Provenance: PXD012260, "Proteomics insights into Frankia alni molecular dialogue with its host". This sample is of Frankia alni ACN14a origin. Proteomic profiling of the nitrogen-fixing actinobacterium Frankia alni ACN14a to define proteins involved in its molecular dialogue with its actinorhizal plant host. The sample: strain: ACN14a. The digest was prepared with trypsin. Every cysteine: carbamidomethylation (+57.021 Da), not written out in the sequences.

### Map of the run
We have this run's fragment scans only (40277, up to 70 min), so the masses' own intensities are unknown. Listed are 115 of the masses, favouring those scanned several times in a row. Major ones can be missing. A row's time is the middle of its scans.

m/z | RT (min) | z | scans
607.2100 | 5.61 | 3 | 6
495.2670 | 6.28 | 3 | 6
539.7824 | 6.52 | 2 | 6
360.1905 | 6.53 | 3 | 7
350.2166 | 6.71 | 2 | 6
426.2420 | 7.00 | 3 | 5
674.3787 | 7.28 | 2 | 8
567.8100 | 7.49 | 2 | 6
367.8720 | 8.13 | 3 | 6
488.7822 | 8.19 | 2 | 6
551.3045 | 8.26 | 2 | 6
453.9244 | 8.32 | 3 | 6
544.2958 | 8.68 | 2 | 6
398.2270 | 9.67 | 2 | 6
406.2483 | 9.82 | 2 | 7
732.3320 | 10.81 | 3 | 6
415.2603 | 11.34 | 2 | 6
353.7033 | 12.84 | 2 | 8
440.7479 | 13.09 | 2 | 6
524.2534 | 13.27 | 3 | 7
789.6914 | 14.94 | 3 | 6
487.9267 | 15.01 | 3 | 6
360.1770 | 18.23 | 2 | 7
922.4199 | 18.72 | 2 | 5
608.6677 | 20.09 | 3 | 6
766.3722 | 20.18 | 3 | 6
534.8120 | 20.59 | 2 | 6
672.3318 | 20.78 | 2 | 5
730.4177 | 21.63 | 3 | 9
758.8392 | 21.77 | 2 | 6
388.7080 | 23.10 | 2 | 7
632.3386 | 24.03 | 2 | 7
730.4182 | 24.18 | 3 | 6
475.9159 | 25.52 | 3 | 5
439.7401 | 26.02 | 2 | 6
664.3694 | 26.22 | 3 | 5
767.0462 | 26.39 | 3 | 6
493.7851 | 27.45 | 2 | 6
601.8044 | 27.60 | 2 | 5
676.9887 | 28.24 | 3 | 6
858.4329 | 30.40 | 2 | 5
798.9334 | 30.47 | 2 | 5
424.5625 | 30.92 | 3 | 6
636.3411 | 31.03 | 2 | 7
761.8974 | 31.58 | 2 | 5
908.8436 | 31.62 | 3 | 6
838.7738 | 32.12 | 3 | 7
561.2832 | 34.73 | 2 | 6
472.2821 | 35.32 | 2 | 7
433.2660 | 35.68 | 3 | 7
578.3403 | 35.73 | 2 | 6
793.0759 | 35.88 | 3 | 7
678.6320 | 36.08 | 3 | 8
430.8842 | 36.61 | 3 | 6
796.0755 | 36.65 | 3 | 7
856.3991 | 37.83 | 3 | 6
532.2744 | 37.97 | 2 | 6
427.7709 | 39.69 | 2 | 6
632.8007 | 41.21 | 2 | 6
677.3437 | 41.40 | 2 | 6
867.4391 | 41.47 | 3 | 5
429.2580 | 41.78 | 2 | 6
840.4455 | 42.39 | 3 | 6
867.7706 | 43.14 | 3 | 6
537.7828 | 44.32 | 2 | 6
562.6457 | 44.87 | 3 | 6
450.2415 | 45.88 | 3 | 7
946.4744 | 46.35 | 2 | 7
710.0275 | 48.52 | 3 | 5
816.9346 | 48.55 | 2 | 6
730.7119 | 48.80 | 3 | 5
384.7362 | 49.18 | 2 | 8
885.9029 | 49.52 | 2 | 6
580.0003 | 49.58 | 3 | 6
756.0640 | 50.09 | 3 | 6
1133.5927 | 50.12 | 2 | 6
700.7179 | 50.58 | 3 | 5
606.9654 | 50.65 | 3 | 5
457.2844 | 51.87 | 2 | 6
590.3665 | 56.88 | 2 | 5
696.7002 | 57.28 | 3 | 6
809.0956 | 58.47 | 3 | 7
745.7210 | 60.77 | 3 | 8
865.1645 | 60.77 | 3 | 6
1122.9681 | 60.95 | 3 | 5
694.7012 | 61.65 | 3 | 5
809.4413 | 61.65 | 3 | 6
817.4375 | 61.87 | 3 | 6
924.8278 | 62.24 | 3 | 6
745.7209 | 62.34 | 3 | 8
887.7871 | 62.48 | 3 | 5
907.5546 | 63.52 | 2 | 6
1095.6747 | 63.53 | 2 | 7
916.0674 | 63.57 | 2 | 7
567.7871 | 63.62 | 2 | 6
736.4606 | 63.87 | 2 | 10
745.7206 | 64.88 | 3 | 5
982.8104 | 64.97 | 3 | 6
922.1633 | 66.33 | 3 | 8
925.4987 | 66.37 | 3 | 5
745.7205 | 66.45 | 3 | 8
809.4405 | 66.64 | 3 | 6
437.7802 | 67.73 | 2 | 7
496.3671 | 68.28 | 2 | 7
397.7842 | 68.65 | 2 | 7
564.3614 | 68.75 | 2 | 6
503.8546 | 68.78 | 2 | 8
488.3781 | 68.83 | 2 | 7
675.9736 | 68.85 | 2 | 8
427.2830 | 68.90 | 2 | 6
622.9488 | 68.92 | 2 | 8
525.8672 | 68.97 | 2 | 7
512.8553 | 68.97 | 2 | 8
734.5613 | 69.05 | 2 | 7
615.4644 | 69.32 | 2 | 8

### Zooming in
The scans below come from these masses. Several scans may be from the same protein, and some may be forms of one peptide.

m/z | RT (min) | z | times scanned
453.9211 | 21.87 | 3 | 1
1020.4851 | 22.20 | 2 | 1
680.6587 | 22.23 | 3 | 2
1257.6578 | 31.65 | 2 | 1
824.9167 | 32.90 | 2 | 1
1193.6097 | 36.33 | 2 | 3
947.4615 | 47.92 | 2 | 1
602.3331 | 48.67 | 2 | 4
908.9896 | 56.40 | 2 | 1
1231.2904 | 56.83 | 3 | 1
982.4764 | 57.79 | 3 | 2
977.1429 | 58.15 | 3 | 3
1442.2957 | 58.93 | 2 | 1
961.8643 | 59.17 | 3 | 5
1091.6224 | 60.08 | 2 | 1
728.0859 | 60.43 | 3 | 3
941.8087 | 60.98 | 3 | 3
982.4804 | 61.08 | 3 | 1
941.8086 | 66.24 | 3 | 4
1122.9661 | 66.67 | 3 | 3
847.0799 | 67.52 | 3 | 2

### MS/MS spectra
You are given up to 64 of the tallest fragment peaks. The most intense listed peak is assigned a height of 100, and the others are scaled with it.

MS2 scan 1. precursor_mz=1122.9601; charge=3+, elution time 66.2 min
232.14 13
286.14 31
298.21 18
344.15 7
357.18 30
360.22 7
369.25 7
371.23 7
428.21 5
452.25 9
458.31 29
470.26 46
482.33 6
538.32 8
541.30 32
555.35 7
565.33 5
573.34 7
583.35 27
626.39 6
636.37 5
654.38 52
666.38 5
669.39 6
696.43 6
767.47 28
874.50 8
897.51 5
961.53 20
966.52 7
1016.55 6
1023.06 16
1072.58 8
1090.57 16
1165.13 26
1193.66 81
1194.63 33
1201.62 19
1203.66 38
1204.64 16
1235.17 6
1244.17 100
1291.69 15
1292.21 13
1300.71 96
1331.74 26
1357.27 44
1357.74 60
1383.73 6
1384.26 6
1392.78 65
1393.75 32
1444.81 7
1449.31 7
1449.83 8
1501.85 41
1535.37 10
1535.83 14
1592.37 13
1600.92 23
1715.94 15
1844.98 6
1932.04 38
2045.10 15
Top candidate: AILGDIAILTGGQVISEDVGLKLESTSLDLLGR
Posterior probability: 0.99
Interpreted peaks: 232.14 (y2), 286.14 (LGD internal), 298.21 (b3), 357.18 (GDIA internal), 371.23 (KLE internal), 452.25 (b5-H2O), 458.31 (y4), 470.26 (b5), 555.35 (a6), 565.33 (b6-H2O), 573.34 (y5), 583.35 (b6), 626.39 (a7), 636.37 (b7-H2O), 654.38 (b7), 666.38 (y12++), 669.39 (y6-NH3), 767.47 (b8), 874.50 (y8), 961.53 (y9), 966.52 (y18++), 1023.06 (y19++), 1072.58 (y20++), 1090.57 (y10), 1165.13 (y22++), 1193.66 (y23++), 1203.66 (y11), 1235.17 (y24-H2O++), 1244.17 (y24++), 1291.69 (y25-H2O++), 1292.21 (y25-NH3++), 1300.71 (y25++), 1331.74 (y12), 1357.27 (y26++), 1384.26 (y27-NH3++), 1392.78 (y27++), 1444.81 (y13), 1449.31 (y28++), 1501.85 (y14), 1600.92 (y15), 1715.94 (y16), 1844.98 (y17), 1932.04 (y18), 2045.10 (y19)

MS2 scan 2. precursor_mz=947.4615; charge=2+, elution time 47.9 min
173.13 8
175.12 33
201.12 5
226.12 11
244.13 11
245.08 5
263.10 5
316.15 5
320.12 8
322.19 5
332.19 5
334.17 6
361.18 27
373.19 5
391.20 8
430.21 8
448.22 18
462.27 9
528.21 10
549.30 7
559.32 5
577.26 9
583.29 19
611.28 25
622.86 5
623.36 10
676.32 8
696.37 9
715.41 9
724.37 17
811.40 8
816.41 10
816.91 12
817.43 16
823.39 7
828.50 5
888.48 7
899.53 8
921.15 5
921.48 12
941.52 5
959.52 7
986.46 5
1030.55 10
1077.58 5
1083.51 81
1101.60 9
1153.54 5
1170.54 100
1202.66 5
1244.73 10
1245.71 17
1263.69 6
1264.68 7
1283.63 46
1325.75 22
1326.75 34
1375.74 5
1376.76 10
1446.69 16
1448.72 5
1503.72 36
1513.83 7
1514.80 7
Top candidate: FDKGYISPYFVTDADR
Posterior probability: 0.90
Interpreted peaks: 173.13 (IS-CO internal), 175.12 (y1), 201.12 (IS internal), 244.13 (DK internal), 263.10 (b2), 316.15 (VTD internal), 334.17 (GYI internal), 361.18 (y3), 373.19 (b3-H2O), 391.20 (b3), 430.21 (b4-H2O), 448.22 (b4), 462.27 (KGYI internal), 577.26 (y5), 583.29 (a5), 611.28 (b5), 676.32 (y6), 696.37 (a6), 724.37 (b6), 811.40 (b7), 816.41 (y14++), 816.91 (y14++ isotope), 823.39 (y7), 986.46 (y8), 1083.51 (y9), 1170.54 (y10), 1283.63 (y11), 1446.69 (y12), 1503.72 (y13)

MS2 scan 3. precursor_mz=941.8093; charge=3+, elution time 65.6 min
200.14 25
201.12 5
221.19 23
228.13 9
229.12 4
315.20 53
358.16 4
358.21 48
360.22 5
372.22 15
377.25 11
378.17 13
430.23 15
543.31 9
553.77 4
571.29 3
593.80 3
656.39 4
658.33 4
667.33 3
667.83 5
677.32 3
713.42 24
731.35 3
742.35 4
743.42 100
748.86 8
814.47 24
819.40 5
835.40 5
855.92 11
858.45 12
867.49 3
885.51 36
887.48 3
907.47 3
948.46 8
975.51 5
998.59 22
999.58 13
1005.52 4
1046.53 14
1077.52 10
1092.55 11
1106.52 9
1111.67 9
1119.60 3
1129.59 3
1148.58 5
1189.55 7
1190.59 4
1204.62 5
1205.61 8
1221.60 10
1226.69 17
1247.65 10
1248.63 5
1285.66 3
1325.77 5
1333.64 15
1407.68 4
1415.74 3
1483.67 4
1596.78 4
Top candidate: VGKEGVVTVEESNTFGLELELTEGMR
Posterior probability: 0.60
Alternatives: SATTDLEATLEGLLSVESFDPPAGFVR with an M+1 precursor 0.20
Different peptides fit this precursor.
Interpreted peaks for the first candidate: 835.40 (y7), 948.46 (y8), 1077.52 (y9), 1190.59 (y10), 1205.61 (y22++), 1247.65 (y11)

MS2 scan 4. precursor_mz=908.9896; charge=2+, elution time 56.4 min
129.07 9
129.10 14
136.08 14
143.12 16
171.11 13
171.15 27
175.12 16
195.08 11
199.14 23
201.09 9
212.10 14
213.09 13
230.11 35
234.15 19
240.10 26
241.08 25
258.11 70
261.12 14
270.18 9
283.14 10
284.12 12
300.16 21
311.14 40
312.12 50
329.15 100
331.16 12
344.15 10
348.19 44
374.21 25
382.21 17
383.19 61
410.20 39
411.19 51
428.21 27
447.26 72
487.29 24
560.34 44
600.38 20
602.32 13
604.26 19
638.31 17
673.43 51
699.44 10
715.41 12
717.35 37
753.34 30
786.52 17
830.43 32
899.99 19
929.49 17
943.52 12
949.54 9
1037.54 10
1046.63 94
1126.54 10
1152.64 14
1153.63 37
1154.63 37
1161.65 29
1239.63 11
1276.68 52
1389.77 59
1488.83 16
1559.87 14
Top candidate: QEAVLDDPYILIVNSK
Posterior probability: 0.99
Interpreted peaks: 129.10 (y1-H2O), 136.08 (Y immonium), 143.12 (AV-CO internal), 171.11 (AV internal), 201.09 (EA internal), 213.09 (DP internal), 230.11 (a2), 234.15 (y2), 240.10 (b2-H2O), 241.08 (b2-NH3), 258.11 (b2), 261.12 (PY internal), 300.16 (EAV internal), 311.14 (b3-H2O), 312.12 (b3-NH3), 329.15 (b3), 331.16 (y3-NH3), 344.15 (LDD internal), 348.19 (y3), 374.21 (PYI internal), 410.20 (b4-H2O), 411.19 (b4-NH3), 428.21 (b4), 447.26 (y4), 487.29 (PYIL internal), 560.34 (y5), 600.38 (PYILI internal), 638.31 (b6-H2O), 673.43 (y6), 699.44 (PYILIV internal), 753.34 (b7-H2O), 786.52 (y7), 899.99 (prec-H2O++), 1046.63 (y9), 1126.54 (b10-H2O), 1161.65 (y10), 1239.63 (b11-H2O), 1276.68 (y11), 1389.77 (y12), 1488.83 (y13), 1559.87 (y14)

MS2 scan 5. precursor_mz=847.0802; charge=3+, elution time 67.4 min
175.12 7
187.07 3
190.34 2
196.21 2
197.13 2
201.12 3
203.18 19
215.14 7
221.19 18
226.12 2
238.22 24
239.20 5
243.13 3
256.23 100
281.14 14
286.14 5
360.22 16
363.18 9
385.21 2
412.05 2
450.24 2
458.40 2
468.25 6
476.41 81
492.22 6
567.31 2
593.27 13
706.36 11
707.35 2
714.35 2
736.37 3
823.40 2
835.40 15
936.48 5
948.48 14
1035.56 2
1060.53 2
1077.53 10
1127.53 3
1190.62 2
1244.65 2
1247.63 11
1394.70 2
Top candidate: EGVVTVEESNTFGLELELTEGMR
Posterior probability: 0.99
Interpreted peaks: 175.12 (y1), 187.07 (b2), 286.14 (b3), 363.18 (y3), 385.21 (b4), 468.25 (b5-H2O), 492.22 (y4), 567.31 (b6-H2O), 593.27 (y5), 706.36 (y6), 835.40 (y7), 948.48 (y8), 1077.53 (y9), 1190.62 (y10), 1247.63 (y11), 1394.70 (y12)

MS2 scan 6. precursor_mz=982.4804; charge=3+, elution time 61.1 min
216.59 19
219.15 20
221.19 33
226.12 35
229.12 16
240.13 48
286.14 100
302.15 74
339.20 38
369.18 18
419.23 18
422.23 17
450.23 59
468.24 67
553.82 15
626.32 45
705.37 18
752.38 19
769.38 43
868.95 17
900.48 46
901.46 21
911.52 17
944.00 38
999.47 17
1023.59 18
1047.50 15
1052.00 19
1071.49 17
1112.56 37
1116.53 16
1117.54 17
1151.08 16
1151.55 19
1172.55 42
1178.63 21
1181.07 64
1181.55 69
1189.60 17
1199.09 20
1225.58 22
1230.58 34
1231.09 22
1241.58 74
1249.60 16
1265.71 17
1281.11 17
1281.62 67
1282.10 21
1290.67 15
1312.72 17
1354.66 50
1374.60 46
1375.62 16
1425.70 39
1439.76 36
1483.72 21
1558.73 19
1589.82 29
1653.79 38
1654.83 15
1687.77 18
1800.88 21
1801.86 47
Relative to scan 5, this peptide measures about 406.20 Da heavier. Shared peaks include scan 5's b3. Moved by the same mass: scan 5's y3 to 769.38 (y6 here), y5 to 999.47 (y8 here), y6 to 1112.56 (y9 here), y7 to 1241.58 (y10 here), y8 to 1354.66 (y11 here).
Top candidate: EGVVTVEESNTFGLELELTEGM[Oxidation]RFDK
Posterior probability: 0.90
Interpreted peaks: 286.14 (b3), 419.23 (TFGL internal), 468.24 (b5-H2O), 705.37 (y6-CH4SO), 769.38 (y6), 999.47 (y8), 1052.00 (y18++), 1112.56 (y9), 1116.53 (y19++), 1172.55 (y20-NH3++), 1181.07 (y20++), 1230.58 (y21++), 1241.58 (y10), 1281.11 (y22++), 1290.67 (y11-CH4SO), 1354.66 (y11), 1483.72 (y12), 1589.82 (y14-CH4SO), 1653.79 (y14), 1687.77 (b16-NH3), 1800.88 (y15)

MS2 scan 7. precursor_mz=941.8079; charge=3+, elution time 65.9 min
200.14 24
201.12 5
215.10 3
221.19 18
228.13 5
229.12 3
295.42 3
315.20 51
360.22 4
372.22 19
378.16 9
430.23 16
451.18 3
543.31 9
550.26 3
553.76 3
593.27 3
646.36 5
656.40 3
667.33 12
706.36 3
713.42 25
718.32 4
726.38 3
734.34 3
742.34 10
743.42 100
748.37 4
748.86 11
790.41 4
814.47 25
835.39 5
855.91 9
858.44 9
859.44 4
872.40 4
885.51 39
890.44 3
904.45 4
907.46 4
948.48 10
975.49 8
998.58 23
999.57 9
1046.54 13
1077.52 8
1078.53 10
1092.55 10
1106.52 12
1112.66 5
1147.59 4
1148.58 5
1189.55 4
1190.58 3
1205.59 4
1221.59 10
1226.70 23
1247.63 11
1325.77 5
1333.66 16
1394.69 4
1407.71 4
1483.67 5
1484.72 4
Against scan 5, this peptide measures about 284.18 Da heavier. The peaks in common include that scan's y5, y6, y7, y8, y9, y11 and y12.
Top candidate: VGKEGVVTVEESNTFGLELELTEGMR
Posterior probability: 0.90
Interpreted peaks: 593.27 (y5), 706.36 (y6), 748.37 (y13++), 835.39 (y7), 948.48 (y8), 1077.52 (y9), 1190.58 (y10), 1205.59 (y22++), 1247.63 (y11), 1394.69 (y12)

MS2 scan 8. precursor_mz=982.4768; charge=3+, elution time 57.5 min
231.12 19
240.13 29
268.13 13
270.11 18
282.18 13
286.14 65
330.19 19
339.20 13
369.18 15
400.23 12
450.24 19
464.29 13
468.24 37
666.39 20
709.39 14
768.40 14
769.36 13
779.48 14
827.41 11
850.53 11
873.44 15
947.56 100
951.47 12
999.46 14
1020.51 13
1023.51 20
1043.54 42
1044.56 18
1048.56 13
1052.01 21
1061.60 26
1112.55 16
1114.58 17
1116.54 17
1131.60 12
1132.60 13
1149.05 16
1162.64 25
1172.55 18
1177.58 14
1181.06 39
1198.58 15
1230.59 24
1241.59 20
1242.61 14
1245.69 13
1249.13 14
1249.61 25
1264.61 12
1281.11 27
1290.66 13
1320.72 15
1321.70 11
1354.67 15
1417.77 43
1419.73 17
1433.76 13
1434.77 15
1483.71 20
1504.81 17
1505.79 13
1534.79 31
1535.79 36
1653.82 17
The same precursor as scan 6, but 4 min earlier. Shared peaks include that scan's y11, y12, y14, y18++, y19++, y20++, y21++ and y22++.
Top candidate: EGVVTVEESNTFGLELELTEGM[Oxidation]RFDK
Posterior probability: 0.99
Interpreted peaks: 268.13 (b3-H2O), 286.14 (b3), 468.24 (b5-H2O), 769.36 (y6), 827.41 (y14++), 951.47 (y16++), 999.46 (y8), 1052.01 (y18++), 1112.55 (y9), 1116.54 (y19++), 1149.05 (y20-CH4SO++), 1172.55 (y20-NH3++), 1177.58 (y10-CH4SO), 1181.06 (y20++), 1198.58 (y21-CH4SO++), 1230.59 (y21++), 1241.59 (y10), 1281.11 (y22++), 1290.66 (y11-CH4SO), 1354.67 (y11), 1483.71 (y12), 1653.82 (y14)

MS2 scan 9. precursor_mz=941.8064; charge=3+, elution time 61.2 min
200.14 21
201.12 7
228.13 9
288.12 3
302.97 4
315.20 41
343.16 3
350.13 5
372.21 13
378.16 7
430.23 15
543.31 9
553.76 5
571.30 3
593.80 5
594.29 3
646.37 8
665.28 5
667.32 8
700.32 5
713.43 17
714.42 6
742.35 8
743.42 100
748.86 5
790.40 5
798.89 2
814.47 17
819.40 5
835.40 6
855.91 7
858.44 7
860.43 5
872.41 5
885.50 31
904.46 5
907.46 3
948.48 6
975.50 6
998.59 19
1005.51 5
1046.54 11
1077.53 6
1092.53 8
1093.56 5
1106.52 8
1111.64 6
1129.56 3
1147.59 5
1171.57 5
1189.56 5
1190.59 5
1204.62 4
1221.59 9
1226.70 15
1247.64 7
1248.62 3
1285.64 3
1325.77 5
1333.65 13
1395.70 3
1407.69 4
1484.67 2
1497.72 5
Top candidate: SATTDLEATLEGLLSVESFDPPAGFVR with an M+1 precursor
Posterior probability: 0.90
Interpreted peaks: 343.16 (b4-H2O), 350.13 (SFD internal), 372.21 (y7++), 646.37 (y6), 700.32 (b7-H2O), 743.42 (y7), 858.44 (y8), 1005.51 (y9), 1092.53 (y10), 1189.56 (b12), 1221.59 (y11), 1407.69 (y13)

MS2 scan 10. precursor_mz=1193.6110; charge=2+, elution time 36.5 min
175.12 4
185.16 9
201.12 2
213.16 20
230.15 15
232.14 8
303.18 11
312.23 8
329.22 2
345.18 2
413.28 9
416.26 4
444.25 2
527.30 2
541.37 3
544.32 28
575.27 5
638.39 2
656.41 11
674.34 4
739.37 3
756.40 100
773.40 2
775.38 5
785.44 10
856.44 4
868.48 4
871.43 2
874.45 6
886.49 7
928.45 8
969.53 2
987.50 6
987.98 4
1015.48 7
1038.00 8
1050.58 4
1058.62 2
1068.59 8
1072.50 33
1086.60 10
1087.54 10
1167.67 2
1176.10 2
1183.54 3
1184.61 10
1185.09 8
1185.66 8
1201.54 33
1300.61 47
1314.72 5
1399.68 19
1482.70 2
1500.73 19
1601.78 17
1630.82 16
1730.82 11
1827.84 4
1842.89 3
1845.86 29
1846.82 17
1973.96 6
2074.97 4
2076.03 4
Top candidate: IVVTKDETTVVEGSGDPDQIAGR
Posterior probability: 0.99
Interpreted peaks: 175.12 (y1), 185.16 (a2), 201.12 (VT internal), 213.16 (b2), 230.15 (TK internal), 232.14 (y2), 303.18 (y3), 312.23 (b3), 329.22 (VTK internal), 345.18 (TKD internal), 413.28 (b4), 416.26 (y4), 444.25 (VTKD internal), 527.30 (y5-NH3), 541.37 (b5), 544.32 (y5), 638.39 (b6-H2O), 739.37 (y7-NH3), 756.40 (y7), 785.44 (b7), 868.48 (b8-H2O), 871.43 (y8), 886.49 (b8), 928.45 (y9), 969.53 (b9-H2O), 1015.48 (y10), 1038.00 (y20++), 1068.59 (b10-H2O), 1072.50 (y11), 1086.60 (b10), 1087.54 (y21++), 1167.67 (b11-H2O), 1183.54 (y12-H2O), 1184.61 (prec-H2O++), 1185.09 (prec-NH3++), 1185.66 (b11), 1201.54 (y12), 1300.61 (y13), 1314.72 (b12), 1399.68 (y14), 1500.73 (y15), 1601.78 (y16), 1630.82 (b16), 1730.82 (y17), 1827.84 (y18-H2O), 1842.89 (b18), 1845.86 (y18), 1973.96 (y19), 2074.97 (y20)

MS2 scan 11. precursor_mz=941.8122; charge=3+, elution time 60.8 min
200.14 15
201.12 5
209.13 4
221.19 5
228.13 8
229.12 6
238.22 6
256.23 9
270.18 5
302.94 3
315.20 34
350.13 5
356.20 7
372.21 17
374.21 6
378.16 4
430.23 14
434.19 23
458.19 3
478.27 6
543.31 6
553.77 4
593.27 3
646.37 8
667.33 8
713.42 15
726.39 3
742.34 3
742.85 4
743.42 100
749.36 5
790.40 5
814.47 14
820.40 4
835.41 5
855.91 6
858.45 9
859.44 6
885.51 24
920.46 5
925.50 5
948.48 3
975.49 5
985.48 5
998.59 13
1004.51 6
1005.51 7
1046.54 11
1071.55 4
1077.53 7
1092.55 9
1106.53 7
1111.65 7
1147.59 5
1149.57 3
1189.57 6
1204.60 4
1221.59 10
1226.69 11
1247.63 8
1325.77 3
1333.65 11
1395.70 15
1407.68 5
Top candidate: SATTDLEATLEGLLSVESFDPPAGFVR with an M+1 precursor
Posterior probability: 0.90
Interpreted peaks: 350.13 (SFD internal), 372.21 (y7++), 458.19 (b5-H2O), 478.27 (y4), 646.37 (y6), 726.39 (y7-NH3), 743.42 (y7), 858.45 (y8), 985.48 (b10-H2O), 1005.51 (y9), 1092.55 (y10), 1189.57 (b12), 1221.59 (y11), 1407.68 (y13)

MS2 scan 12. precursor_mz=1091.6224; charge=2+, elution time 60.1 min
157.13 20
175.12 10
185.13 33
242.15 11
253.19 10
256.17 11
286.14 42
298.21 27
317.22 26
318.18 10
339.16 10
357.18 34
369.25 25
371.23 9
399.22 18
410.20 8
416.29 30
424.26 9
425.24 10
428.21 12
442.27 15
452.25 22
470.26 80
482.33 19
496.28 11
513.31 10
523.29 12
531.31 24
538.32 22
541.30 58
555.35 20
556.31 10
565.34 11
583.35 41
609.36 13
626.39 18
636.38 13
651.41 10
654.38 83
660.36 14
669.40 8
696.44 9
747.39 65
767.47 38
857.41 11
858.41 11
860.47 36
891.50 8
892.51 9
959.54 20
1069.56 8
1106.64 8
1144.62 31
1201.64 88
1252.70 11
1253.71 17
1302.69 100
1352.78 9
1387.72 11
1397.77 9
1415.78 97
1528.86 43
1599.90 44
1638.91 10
Against scan 1, the neutral mass is about 1184.63 Da lighter. Shared peaks include that scan's b3, b5, b6, b7 and b8. Shifted by that mass: scan 1's y14 to 317.22 (y3 here), y15 to 416.29 (y4 here), y16 to 531.31 (y5 here), y17 to 660.36 (y6 here), y19 to 860.47 (y8 here).
Top candidate: AILGDIAILTGGQVISEDVGLK
Posterior probability: 0.99
Interpreted peaks: 157.13 (a2), 185.13 (b2), 286.14 (LGD internal), 298.21 (b3), 317.22 (y3), 357.18 (GDIA internal), 399.22 (ILGD internal), 416.29 (y4), 442.27 (a5), 452.25 (b5-H2O), 470.26 (b5), 513.31 (y5-H2O), 531.31 (y5), 555.35 (a6), 565.34 (b6-H2O), 583.35 (b6), 626.39 (a7), 636.38 (b7-H2O), 654.38 (b7), 660.36 (y6), 747.39 (y7), 767.47 (b8), 860.47 (y8), 959.54 (y9), 1144.62 (y11), 1201.64 (y12), 1302.69 (y13), 1397.77 (y14-H2O), 1415.78 (y14), 1528.86 (y15), 1599.90 (y16)

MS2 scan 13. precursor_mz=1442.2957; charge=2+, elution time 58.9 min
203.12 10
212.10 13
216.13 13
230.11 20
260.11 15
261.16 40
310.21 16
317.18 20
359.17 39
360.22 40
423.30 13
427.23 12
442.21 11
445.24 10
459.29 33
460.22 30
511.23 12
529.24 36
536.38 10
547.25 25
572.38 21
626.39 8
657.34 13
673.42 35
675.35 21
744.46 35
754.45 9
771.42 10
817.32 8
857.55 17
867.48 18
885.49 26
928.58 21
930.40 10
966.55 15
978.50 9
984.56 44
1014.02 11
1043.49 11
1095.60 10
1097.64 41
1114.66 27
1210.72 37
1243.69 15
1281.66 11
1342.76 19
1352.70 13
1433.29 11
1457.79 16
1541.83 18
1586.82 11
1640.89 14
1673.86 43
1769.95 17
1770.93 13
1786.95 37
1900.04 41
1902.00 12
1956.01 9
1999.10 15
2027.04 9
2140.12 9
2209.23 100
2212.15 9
Top candidate: VMQTSKPLVIISEDVEGEALATLVVNK
Posterior probability: 0.99
Interpreted peaks: 203.12 (a2), 212.10 (QT-H2O internal), 216.13 (SK internal), 230.11 (QT internal), 260.11 (MQ internal), 261.16 (y2), 310.21 (PLV internal), 317.18 (TSK internal), 359.17 (b3), 360.22 (y3), 423.30 (PLVI internal), 442.21 (b4-H2O), 459.29 (y4), 460.22 (b4), 529.24 (b5-H2O), 536.38 (PLVII internal), 547.25 (b5), 572.38 (y5), 657.34 (b6-H2O), 673.42 (y6), 675.35 (b6), 744.46 (y7), 771.42 (b14++), 857.55 (y8), 867.48 (b8-H2O), 885.49 (b8), 928.58 (y9), 966.55 (b9-H2O), 978.50 (b18++), 984.56 (b9), 1014.02 (b19++), 1097.64 (b10), 1114.66 (y11), 1210.72 (b11), 1243.69 (y12), 1342.76 (y13), 1433.29 (prec-H2O++), 1457.79 (y14), 1541.83 (b14), 1586.82 (y15), 1640.89 (b15), 1673.86 (y16), 1769.95 (b16), 1786.95 (y17), 1900.04 (y18), 1956.01 (b18), 1999.10 (y19), 2027.04 (b19), 2140.12 (b20), 2209.23 (y21)

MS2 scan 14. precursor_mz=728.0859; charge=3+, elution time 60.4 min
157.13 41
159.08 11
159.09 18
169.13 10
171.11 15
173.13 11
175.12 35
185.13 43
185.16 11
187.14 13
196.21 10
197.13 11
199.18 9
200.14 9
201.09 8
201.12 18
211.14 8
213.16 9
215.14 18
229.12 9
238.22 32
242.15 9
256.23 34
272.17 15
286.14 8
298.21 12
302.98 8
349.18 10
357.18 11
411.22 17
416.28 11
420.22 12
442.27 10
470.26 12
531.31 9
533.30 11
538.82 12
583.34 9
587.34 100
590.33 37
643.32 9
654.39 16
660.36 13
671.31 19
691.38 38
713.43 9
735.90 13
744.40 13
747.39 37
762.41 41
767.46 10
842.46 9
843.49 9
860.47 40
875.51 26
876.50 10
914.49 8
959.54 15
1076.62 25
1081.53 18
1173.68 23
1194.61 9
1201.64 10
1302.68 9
Same neutral mass as scan 12, at another charge and at about the same time. The peaks in common include scan 12's y4, y5, y6, y7, y8, y9, y12 and y13.
Top candidate: AILGDIAILTGGQVISEDVGLK
Posterior probability: 0.99
Interpreted peaks: 157.13 (a2), 185.13 (b2), 286.14 (LGD internal), 298.21 (b3), 357.18 (GDIA internal), 416.28 (y4), 470.26 (b5), 531.31 (y5), 583.34 (b6), 654.39 (b7), 660.36 (y6), 747.39 (y7), 767.46 (b8), 842.46 (y8-H2O), 860.47 (y8), 959.54 (y9), 1201.64 (y12), 1302.68 (y13)
Likely also present: LAADGGWPVVDLLLATGLASSR (3+), giving 175.12 (y1), 349.18 (y3), 420.22 (y4), 533.30 (y5), 590.33 (y6), 671.31 (b7), 691.38 (y7), 762.41 (y8), 1081.53 (b11), 1194.61 (b12)

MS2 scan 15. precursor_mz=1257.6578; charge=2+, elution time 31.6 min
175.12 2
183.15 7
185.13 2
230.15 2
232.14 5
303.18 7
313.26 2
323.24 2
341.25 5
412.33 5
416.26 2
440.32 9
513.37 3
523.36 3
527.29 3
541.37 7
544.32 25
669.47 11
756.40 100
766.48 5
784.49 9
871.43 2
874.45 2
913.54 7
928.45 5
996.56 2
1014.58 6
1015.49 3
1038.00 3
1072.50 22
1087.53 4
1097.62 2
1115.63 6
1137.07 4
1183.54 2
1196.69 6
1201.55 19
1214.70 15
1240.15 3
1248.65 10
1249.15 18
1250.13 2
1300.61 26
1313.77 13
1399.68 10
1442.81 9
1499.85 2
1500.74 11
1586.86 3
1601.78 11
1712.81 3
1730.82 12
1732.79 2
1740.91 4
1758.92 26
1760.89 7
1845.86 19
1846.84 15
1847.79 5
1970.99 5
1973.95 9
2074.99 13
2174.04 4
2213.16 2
Compared with scan 10, the neutral mass is about 128.09 Da heavier. The peaks in common include that scan's y15, y16, y17, y18, y19, y20, y20++ and y21++. Moved by the same mass: scan 10's b2 to 341.25 (b3 here), b3 to 440.32 (b4 here), b4 to 541.37 (b5 here), b5 to 669.47 (b6 here), b7 to 913.54 (b8 here).
Top candidate: KIVVTKDETTVVEGSGDPDQIAGR
Posterior probability: 0.99
Interpreted peaks: 175.12 (y1), 185.13 (IA internal), 230.15 (TK internal), 232.14 (y2), 303.18 (y3), 313.26 (a3), 323.24 (b3-H2O), 341.25 (b3), 412.33 (a4), 416.26 (y4), 440.32 (b4), 513.37 (a5), 523.36 (b5-H2O), 527.29 (y5-NH3), 541.37 (b5), 544.32 (y5), 669.47 (b6), 756.40 (y7), 766.48 (b7-H2O), 784.49 (b7), 871.43 (y8), 913.54 (b8), 928.45 (y9), 1014.58 (b9), 1038.00 (y20++), 1072.50 (y11), 1087.53 (y21++), 1097.62 (b10-H2O), 1115.63 (b10), 1137.07 (y22++), 1183.54 (y12-H2O), 1196.69 (b11-H2O), 1201.55 (y12), 1214.70 (b11), 1248.65 (prec-H2O++), 1249.15 (prec-NH3++), 1300.61 (y13), 1313.77 (b12), 1399.68 (y14), 1442.81 (b13), 1500.74 (y15), 1586.86 (b15), 1601.78 (y16), 1712.81 (y17-H2O), 1730.82 (y17), 1740.91 (b17-H2O), 1758.92 (b17), 1845.86 (y18), 1970.99 (b19), 1973.95 (y19), 2074.99 (y20), 2174.04 (y21)

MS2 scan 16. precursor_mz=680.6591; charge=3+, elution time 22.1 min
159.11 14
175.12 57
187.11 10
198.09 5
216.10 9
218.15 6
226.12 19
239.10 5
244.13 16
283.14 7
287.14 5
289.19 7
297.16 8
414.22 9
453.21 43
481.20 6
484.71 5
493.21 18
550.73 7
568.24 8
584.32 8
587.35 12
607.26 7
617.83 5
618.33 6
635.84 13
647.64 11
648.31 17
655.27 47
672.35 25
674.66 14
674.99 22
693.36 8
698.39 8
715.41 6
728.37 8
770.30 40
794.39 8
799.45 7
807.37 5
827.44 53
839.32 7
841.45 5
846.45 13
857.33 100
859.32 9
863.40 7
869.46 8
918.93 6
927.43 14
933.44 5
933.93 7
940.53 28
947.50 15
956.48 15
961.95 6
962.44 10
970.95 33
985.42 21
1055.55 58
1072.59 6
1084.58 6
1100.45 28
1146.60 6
Top candidate: VSQIRNEIDKSDSDYDR
Posterior probability: 0.99
Interpreted peaks: 159.11 (a2), 175.12 (y1), 187.11 (b2), 244.13 (DK internal), 297.16 (b3-H2O), 414.22 (b7++), 453.21 (y3), 484.71 (y8-NH3++), 493.21 (y8++), 550.73 (y9++), 568.24 (y4), 607.26 (y10++), 635.84 (b11++), 647.64 (y16+++), 655.27 (y5), 674.66 (prec-H2O+++), 674.99 (prec-NH3+++), 693.36 (b12++), 698.39 (b6), 770.30 (y6), 794.39 (b14++), 827.44 (b7), 839.32 (y7-H2O), 857.33 (y7), 863.40 (y14++), 918.93 (y15-NH3++), 927.43 (y15++), 933.44 (b16++), 933.93 (b16++ isotope), 940.53 (b8), 961.95 (y16-H2O++), 962.44 (y16-NH3++), 970.95 (y16++), 985.42 (y8), 1055.55 (b9), 1100.45 (y9)
Likely also present: QSAQTMQGQLAAK (2+), giving 216.10 (b2), 218.15 (y2), 287.14 (b3), 289.19 (y3), 587.35 (y6), 715.41 (y7), 846.45 (y8), 947.50 (y9), 1146.60 (y11)

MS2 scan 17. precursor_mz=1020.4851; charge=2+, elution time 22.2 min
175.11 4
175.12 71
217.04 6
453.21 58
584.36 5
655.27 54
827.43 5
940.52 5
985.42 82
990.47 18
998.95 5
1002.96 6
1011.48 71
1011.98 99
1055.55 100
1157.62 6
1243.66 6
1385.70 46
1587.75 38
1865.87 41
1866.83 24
Same neutral mass as scan 16, at another charge and at about the same time. Recurring here: scan 16's b7, b8, b9, y1, y3, y5 and y8.
Top candidate: VSQIRNEIDKSDSDYDR
Posterior probability: 0.90
Interpreted peaks: 175.12 (y1), 453.21 (y3), 584.36 (b5), 655.27 (y5), 827.43 (b7), 940.52 (b8), 985.42 (y8), 1011.48 (prec-H2O++), 1011.98 (prec-NH3++), 1055.55 (b9), 1385.70 (b12), 1587.75 (b14), 1865.87 (b16)

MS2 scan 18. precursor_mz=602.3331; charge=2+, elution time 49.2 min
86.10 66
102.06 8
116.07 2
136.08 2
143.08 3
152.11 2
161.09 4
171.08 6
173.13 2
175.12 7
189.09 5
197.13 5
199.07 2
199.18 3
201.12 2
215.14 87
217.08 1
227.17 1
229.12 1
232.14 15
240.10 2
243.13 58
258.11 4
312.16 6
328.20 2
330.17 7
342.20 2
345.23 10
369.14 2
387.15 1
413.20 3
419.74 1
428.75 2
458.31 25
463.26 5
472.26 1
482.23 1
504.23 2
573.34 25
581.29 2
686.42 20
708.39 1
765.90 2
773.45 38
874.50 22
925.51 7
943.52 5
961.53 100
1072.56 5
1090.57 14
Against scan 1, the neutral mass is about 2163.21 Da lighter. Recurring here: that scan's y2, y4, y5, y8, y9 and y10.
Top candidate: LESTSLDLLGR
Posterior probability: 0.99
Interpreted peaks: 86.10 (L/I immonium), 102.06 (E immonium), 161.09 (ST-CO internal), 171.08 (ST-H2O internal), 173.13 (SL-CO internal), 175.12 (y1), 189.09 (ST internal), 199.07 (ES-H2O internal), 199.18 (LL-CO internal), 201.12 (SL internal), 215.14 (a2), 217.08 (ES internal), 227.17 (LL internal), 229.12 (LD internal), 232.14 (y2), 243.13 (b2), 312.16 (b3-H2O), 328.20 (y3-NH3), 330.17 (b3), 342.20 (LDL internal), 345.23 (y3), 413.20 (b4-H2O), 428.75 (y8-H2O++), 458.31 (y4), 573.34 (y5), 686.42 (y6), 773.45 (y7), 874.50 (y8), 943.52 (y9-H2O), 961.53 (y9), 1072.56 (y10-H2O), 1090.57 (y10)

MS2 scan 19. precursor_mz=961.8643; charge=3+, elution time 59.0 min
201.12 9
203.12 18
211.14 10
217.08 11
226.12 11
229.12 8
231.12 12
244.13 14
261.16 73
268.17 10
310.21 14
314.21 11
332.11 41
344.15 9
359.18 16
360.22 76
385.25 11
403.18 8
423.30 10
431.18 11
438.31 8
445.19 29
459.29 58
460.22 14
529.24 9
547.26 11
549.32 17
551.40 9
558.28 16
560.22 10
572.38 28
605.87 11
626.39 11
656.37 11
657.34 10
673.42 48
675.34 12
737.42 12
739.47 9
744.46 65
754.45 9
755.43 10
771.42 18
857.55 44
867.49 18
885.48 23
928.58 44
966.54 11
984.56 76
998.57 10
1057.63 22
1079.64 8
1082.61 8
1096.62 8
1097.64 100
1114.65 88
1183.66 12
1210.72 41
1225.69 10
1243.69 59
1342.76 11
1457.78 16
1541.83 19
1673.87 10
The same neutral mass as scan 13, at another charge and at about the same time. The peaks in common include that scan's y7, y8, y9, y11, y12, y13, y14 and y16.
Top candidate: VMQTSKPLVIISEDVEGEALATLVVNK
Posterior probability: 0.99
Interpreted peaks: 201.12 (IS internal), 203.12 (a2), 211.14 (PL internal), 217.08 (SE internal), 229.12 (VE internal), 231.12 (b2), 244.13 (y2-NH3), 261.16 (y2), 310.21 (PLV internal), 314.21 (IIS internal), 332.11 (SED internal), 344.15 (EDV internal), 359.18 (b3), 360.22 (y3), 385.25 (ATLV internal), 423.30 (PLVI internal), 431.18 (SEDV internal), 438.31 (KPLV internal), 445.19 (ISED internal), 459.29 (y4), 460.22 (b4), 529.24 (b5-H2O), 547.26 (b5), 549.32 (b10++), 572.38 (y5), 605.87 (b11++), 657.34 (b6-H2O), 673.42 (y6), 744.46 (y7), 771.42 (b14++), 857.55 (y8), 885.48 (b8), 928.58 (y9), 966.54 (b9-H2O), 984.56 (b9), 1057.63 (y10), 1079.64 (b10-H2O), 1097.64 (b10), 1114.65 (y11), 1210.72 (b11), 1225.69 (y12-H2O), 1243.69 (y12), 1342.76 (y13), 1457.78 (y14), 1541.83 (b14), 1673.87 (y16)

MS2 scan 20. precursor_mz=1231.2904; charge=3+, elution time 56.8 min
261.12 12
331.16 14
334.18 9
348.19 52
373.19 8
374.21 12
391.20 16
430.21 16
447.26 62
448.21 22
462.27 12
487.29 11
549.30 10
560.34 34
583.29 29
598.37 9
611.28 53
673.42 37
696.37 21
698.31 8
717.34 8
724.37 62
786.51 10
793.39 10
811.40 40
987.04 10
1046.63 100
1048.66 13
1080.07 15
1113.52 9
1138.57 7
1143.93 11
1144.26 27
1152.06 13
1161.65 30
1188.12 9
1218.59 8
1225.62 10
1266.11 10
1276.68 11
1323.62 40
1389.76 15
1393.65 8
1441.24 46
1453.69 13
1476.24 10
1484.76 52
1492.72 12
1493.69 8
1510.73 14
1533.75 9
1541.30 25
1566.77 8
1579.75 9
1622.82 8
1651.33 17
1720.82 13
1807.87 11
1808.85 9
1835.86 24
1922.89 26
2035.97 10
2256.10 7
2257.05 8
Compared with scan 2, this peptide measures about 1797.94 Da heavier. The peaks in common include that scan's b3, b5, b6 and b7.
Top candidate: FDKGYISPYFVTDADRQEAVLDDPYILIVNSK
Posterior probability: 0.99
Interpreted peaks: 261.12 (PY internal), 331.16 (y3-NH3), 334.18 (GYI internal), 348.19 (y3), 373.19 (b3-H2O), 374.21 (PYI internal), 391.20 (b3), 430.21 (b4-H2O), 447.26 (y4), 462.27 (KGYI internal), 487.29 (PYIL internal), 560.34 (y5), 583.29 (a5), 611.28 (b5), 673.42 (y6), 696.37 (a6), 724.37 (b6), 786.51 (y7), 793.39 (b7-H2O), 811.40 (b7), 987.04 (y17++), 1046.63 (y9), 1080.07 (y19++), 1152.06 (b20++), 1161.65 (y10), 1188.12 (y21++), 1218.59 (b10), 1225.62 (prec-NH3+++), 1266.11 (b22++), 1276.68 (y11), 1323.62 (b23++), 1389.76 (y12), 1441.24 (y25++), 1453.69 (b25++), 1476.24 (y26-NH3++), 1484.76 (y26++), 1541.30 (y27++), 1566.77 (b27++), 1622.82 (y28++), 1651.33 (y29++)

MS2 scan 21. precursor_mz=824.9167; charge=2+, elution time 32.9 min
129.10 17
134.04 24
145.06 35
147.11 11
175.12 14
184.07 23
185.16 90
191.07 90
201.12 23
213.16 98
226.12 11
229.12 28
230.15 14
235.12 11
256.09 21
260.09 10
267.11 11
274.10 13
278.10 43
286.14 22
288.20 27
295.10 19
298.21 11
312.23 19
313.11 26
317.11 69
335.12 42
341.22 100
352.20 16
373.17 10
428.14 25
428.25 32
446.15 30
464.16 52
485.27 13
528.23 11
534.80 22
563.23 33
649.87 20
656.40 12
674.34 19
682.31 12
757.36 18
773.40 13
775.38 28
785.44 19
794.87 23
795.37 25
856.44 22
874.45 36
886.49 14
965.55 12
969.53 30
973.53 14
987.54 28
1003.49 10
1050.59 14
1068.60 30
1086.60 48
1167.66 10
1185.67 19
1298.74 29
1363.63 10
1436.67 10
Against scan 10, the neutral mass is about 737.39 Da lighter. Shared peaks include scan 10's b2, b3, b7, b8, b10 and b11. Moved by the same mass: scan 10's y8 to 134.04 (y1 here), y10 to 278.10 (y3 here), y11 to 335.12 (y4 here), y12 to 464.16 (y5 here), y13 to 563.23 (y6 here).
Top candidate: IVVTKDETTVVEGSGD
Posterior probability: 0.99
Interpreted peaks: 134.04 (y1), 145.06 (GS internal), 185.16 (a2), 191.07 (y2), 201.12 (VT internal), 213.16 (b2), 229.12 (VE internal), 230.15 (TK internal), 256.09 (EGS-H2O internal), 260.09 (y3-H2O), 274.10 (EGS internal), 278.10 (y3), 286.14 (VEG internal), 312.23 (b3), 317.11 (y4-H2O), 335.12 (y4), 373.17 (KDE internal), 446.15 (y5-H2O), 464.16 (y5), 485.27 (b9-H2O++), 534.80 (b10-H2O++), 563.23 (y6), 656.40 (b6), 785.44 (b7), 886.49 (b8), 969.53 (b9-H2O), 987.54 (b9), 1068.60 (b10-H2O), 1086.60 (b10), 1167.66 (b11-H2O), 1185.67 (b11), 1436.67 (y14)

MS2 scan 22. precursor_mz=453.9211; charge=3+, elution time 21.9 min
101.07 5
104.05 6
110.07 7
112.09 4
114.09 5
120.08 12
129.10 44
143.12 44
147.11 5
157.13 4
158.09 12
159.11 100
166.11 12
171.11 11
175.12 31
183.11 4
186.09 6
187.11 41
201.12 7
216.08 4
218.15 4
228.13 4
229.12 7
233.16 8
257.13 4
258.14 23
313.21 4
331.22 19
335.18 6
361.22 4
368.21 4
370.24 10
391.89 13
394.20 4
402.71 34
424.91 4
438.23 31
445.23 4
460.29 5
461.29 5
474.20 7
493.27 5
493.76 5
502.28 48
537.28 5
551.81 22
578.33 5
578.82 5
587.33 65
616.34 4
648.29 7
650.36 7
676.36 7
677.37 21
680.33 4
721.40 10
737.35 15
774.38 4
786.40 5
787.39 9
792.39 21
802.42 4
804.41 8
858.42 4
Top candidate: SVAVKAPGFGDRR
Posterior probability: 0.99
Interpreted peaks: 112.09 (R-NH3 immonium), 120.08 (F immonium), 143.12 (VA-CO internal), 158.09 (y1-NH3), 159.11 (a2), 166.11 (y2++), 171.11 (VA internal), 175.12 (y1), 187.11 (b2), 258.14 (b3), 313.21 (y2-H2O), 331.22 (y2), 368.21 (y10+++), 370.24 (AVKA internal), 391.89 (y11+++), 394.20 (y7-NH3++), 402.71 (y7++), 424.91 (y12+++), 438.23 (y8++), 474.20 (PGFGD internal), 493.27 (y9-H2O++), 493.76 (y9-NH3++), 502.28 (y9++), 551.81 (y10++), 578.33 (y11-H2O++), 578.82 (y11-NH3++), 587.33 (y11++), 786.40 (y7-H2O), 787.39 (y7-NH3), 804.41 (y7), 858.42 (y8-NH3)
Likely also present: NAALQYAR (2+), giving 186.09 (b2), 257.13 (b3), 537.28 (y4), 650.36 (y5), 721.40 (y6)

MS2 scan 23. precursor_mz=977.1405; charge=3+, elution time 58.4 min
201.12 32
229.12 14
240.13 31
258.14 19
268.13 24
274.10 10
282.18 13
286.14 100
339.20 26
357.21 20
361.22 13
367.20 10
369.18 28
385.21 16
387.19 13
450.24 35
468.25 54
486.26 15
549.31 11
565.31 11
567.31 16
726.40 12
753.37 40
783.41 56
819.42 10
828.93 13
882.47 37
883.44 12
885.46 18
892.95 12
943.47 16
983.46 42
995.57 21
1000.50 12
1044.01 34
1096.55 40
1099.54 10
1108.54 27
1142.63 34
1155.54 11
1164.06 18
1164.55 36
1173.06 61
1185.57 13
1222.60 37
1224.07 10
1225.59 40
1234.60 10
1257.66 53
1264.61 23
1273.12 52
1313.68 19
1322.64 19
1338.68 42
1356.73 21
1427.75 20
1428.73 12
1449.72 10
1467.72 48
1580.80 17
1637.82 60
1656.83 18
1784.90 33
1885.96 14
Compared with scan 8, the neutral mass is about 16.01 Da lighter. Recurring here: that scan's b3. Moved by the same mass: scan 8's y8 to 983.46, y9 to 1096.55, y10 to 1225.59, y11 to 1338.68, y12 to 1467.72.
Top candidate: EGVVTVEESNTFGLELELTEGMRFDK
Posterior probability: 0.99
Interpreted peaks: 201.12 (VT internal), 229.12 (VE internal), 258.14 (a3), 268.13 (b3-H2O), 286.14 (b3), 357.21 (a4), 367.20 (b4-H2O), 385.21 (b4), 468.25 (b5-H2O), 486.26 (b5), 565.31 (y4), 567.31 (b6-H2O), 753.37 (y6), 819.42 (y14++), 892.95 (y15++), 943.47 (y16++), 983.46 (y8), 1000.50 (y17++), 1044.01 (y18++), 1096.55 (y9), 1099.54 (y19-H2O++), 1108.54 (y19++), 1164.06 (y20-H2O++), 1164.55 (y20-NH3++), 1173.06 (y20++), 1222.60 (y21++), 1225.59 (y10), 1264.61 (y22-NH3++), 1273.12 (y22++), 1322.64 (y23++), 1338.68 (y11), 1449.72 (y12-H2O), 1467.72 (y12), 1580.80 (y13), 1637.82 (y14), 1784.90 (y15), 1885.96 (y16)
Likely also present: LALGGDAVDFLVGHLDSVR (2+), giving 361.22 (y3), 783.41 (y7), 995.57 (y9), 1142.63 (y10), 1257.66 (y11), 1356.73 (y12), 1656.83 (y16)

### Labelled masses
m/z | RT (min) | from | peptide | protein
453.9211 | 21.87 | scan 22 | SVAVKAPGFGDRR | groEL4 (or a close relative)
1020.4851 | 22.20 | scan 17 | VSQIRNEIDKSDSDYDR | groEL4 (or a close relative)
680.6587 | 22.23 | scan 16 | VSQIRNEIDKSDSDYDR | groEL4 (or a close relative)
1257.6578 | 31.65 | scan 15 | KIVVTKDETTVVEGSGDPDQIAGR | groEL4 (or a close relative)
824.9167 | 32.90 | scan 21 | IVVTKDETTVVEGSGD | groEL4 (or a close relative)
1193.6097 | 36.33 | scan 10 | IVVTKDETTVVEGSGDPDQIAGR | groEL4 (or a close relative)
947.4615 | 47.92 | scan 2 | FDKGYISPYFVTDADR | groEL4 (or a close relative)
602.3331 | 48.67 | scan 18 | LESTSLDLLGR | groEL4 (or a close relative)
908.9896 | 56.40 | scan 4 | QEAVLDDPYILIVNSK | groEL4 (or a close relative)
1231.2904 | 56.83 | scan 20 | FDKGYISPYFVTDADRQEAVLDDPYILIVNSK | groEL4 (or a close relative)
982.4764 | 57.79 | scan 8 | EGVVTVEESNTFGLELELTEGM[Oxidation]RFDK | groEL4 (or a close relative)
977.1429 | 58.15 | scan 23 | EGVVTVEESNTFGLELELTEGMRFDK | groEL4 (or a close relative)
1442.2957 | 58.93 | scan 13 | VMQTSKPLVIISEDVEGEALATLVVNK | groEL4 (or a close relative)
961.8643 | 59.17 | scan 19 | VMQTSKPLVIISEDVEGEALATLVVNK | groEL4 (or a close relative)
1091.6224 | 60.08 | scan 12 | AILGDIAILTGGQVISEDVGLK | groEL4 (or a close relative)
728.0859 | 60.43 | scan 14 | AILGDIAILTGGQVISEDVGLK | groEL4 (or a close relative)
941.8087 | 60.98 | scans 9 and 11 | SATTDLEATLEGLLSVESFDPPAGFVR with an M+1 precursor | acs
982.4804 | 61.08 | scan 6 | EGVVTVEESNTFGLELELTEGM[Oxidation]RFDK | groEL4 (or a close relative)
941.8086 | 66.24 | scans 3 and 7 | VGKEGVVTVEESNTFGLELELTEGMR | groEL4 (or a close relative)
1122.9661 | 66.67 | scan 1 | AILGDIAILTGGQVISEDVGLKLESTSLDLLGR | groEL4 (or a close relative)
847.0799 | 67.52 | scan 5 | EGVVTVEESNTFGLELELTEGMR | groEL4 (or a close relative)

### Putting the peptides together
- Scans 1, 2, 4, 5, 6, 7, 8, 10, 12, 13, 14, 15, 16, 17, 18, 19, 20, 21, 22 and 23: 15 peptides of Chaperonin GroEL 4 (groEL4, Q0RB64). These scans cover residues 167-224, 238-264, 271-283, 285-317 and 320-360 of its 540 residues. Each could also come from a close relative. Scan 3 may belong here too.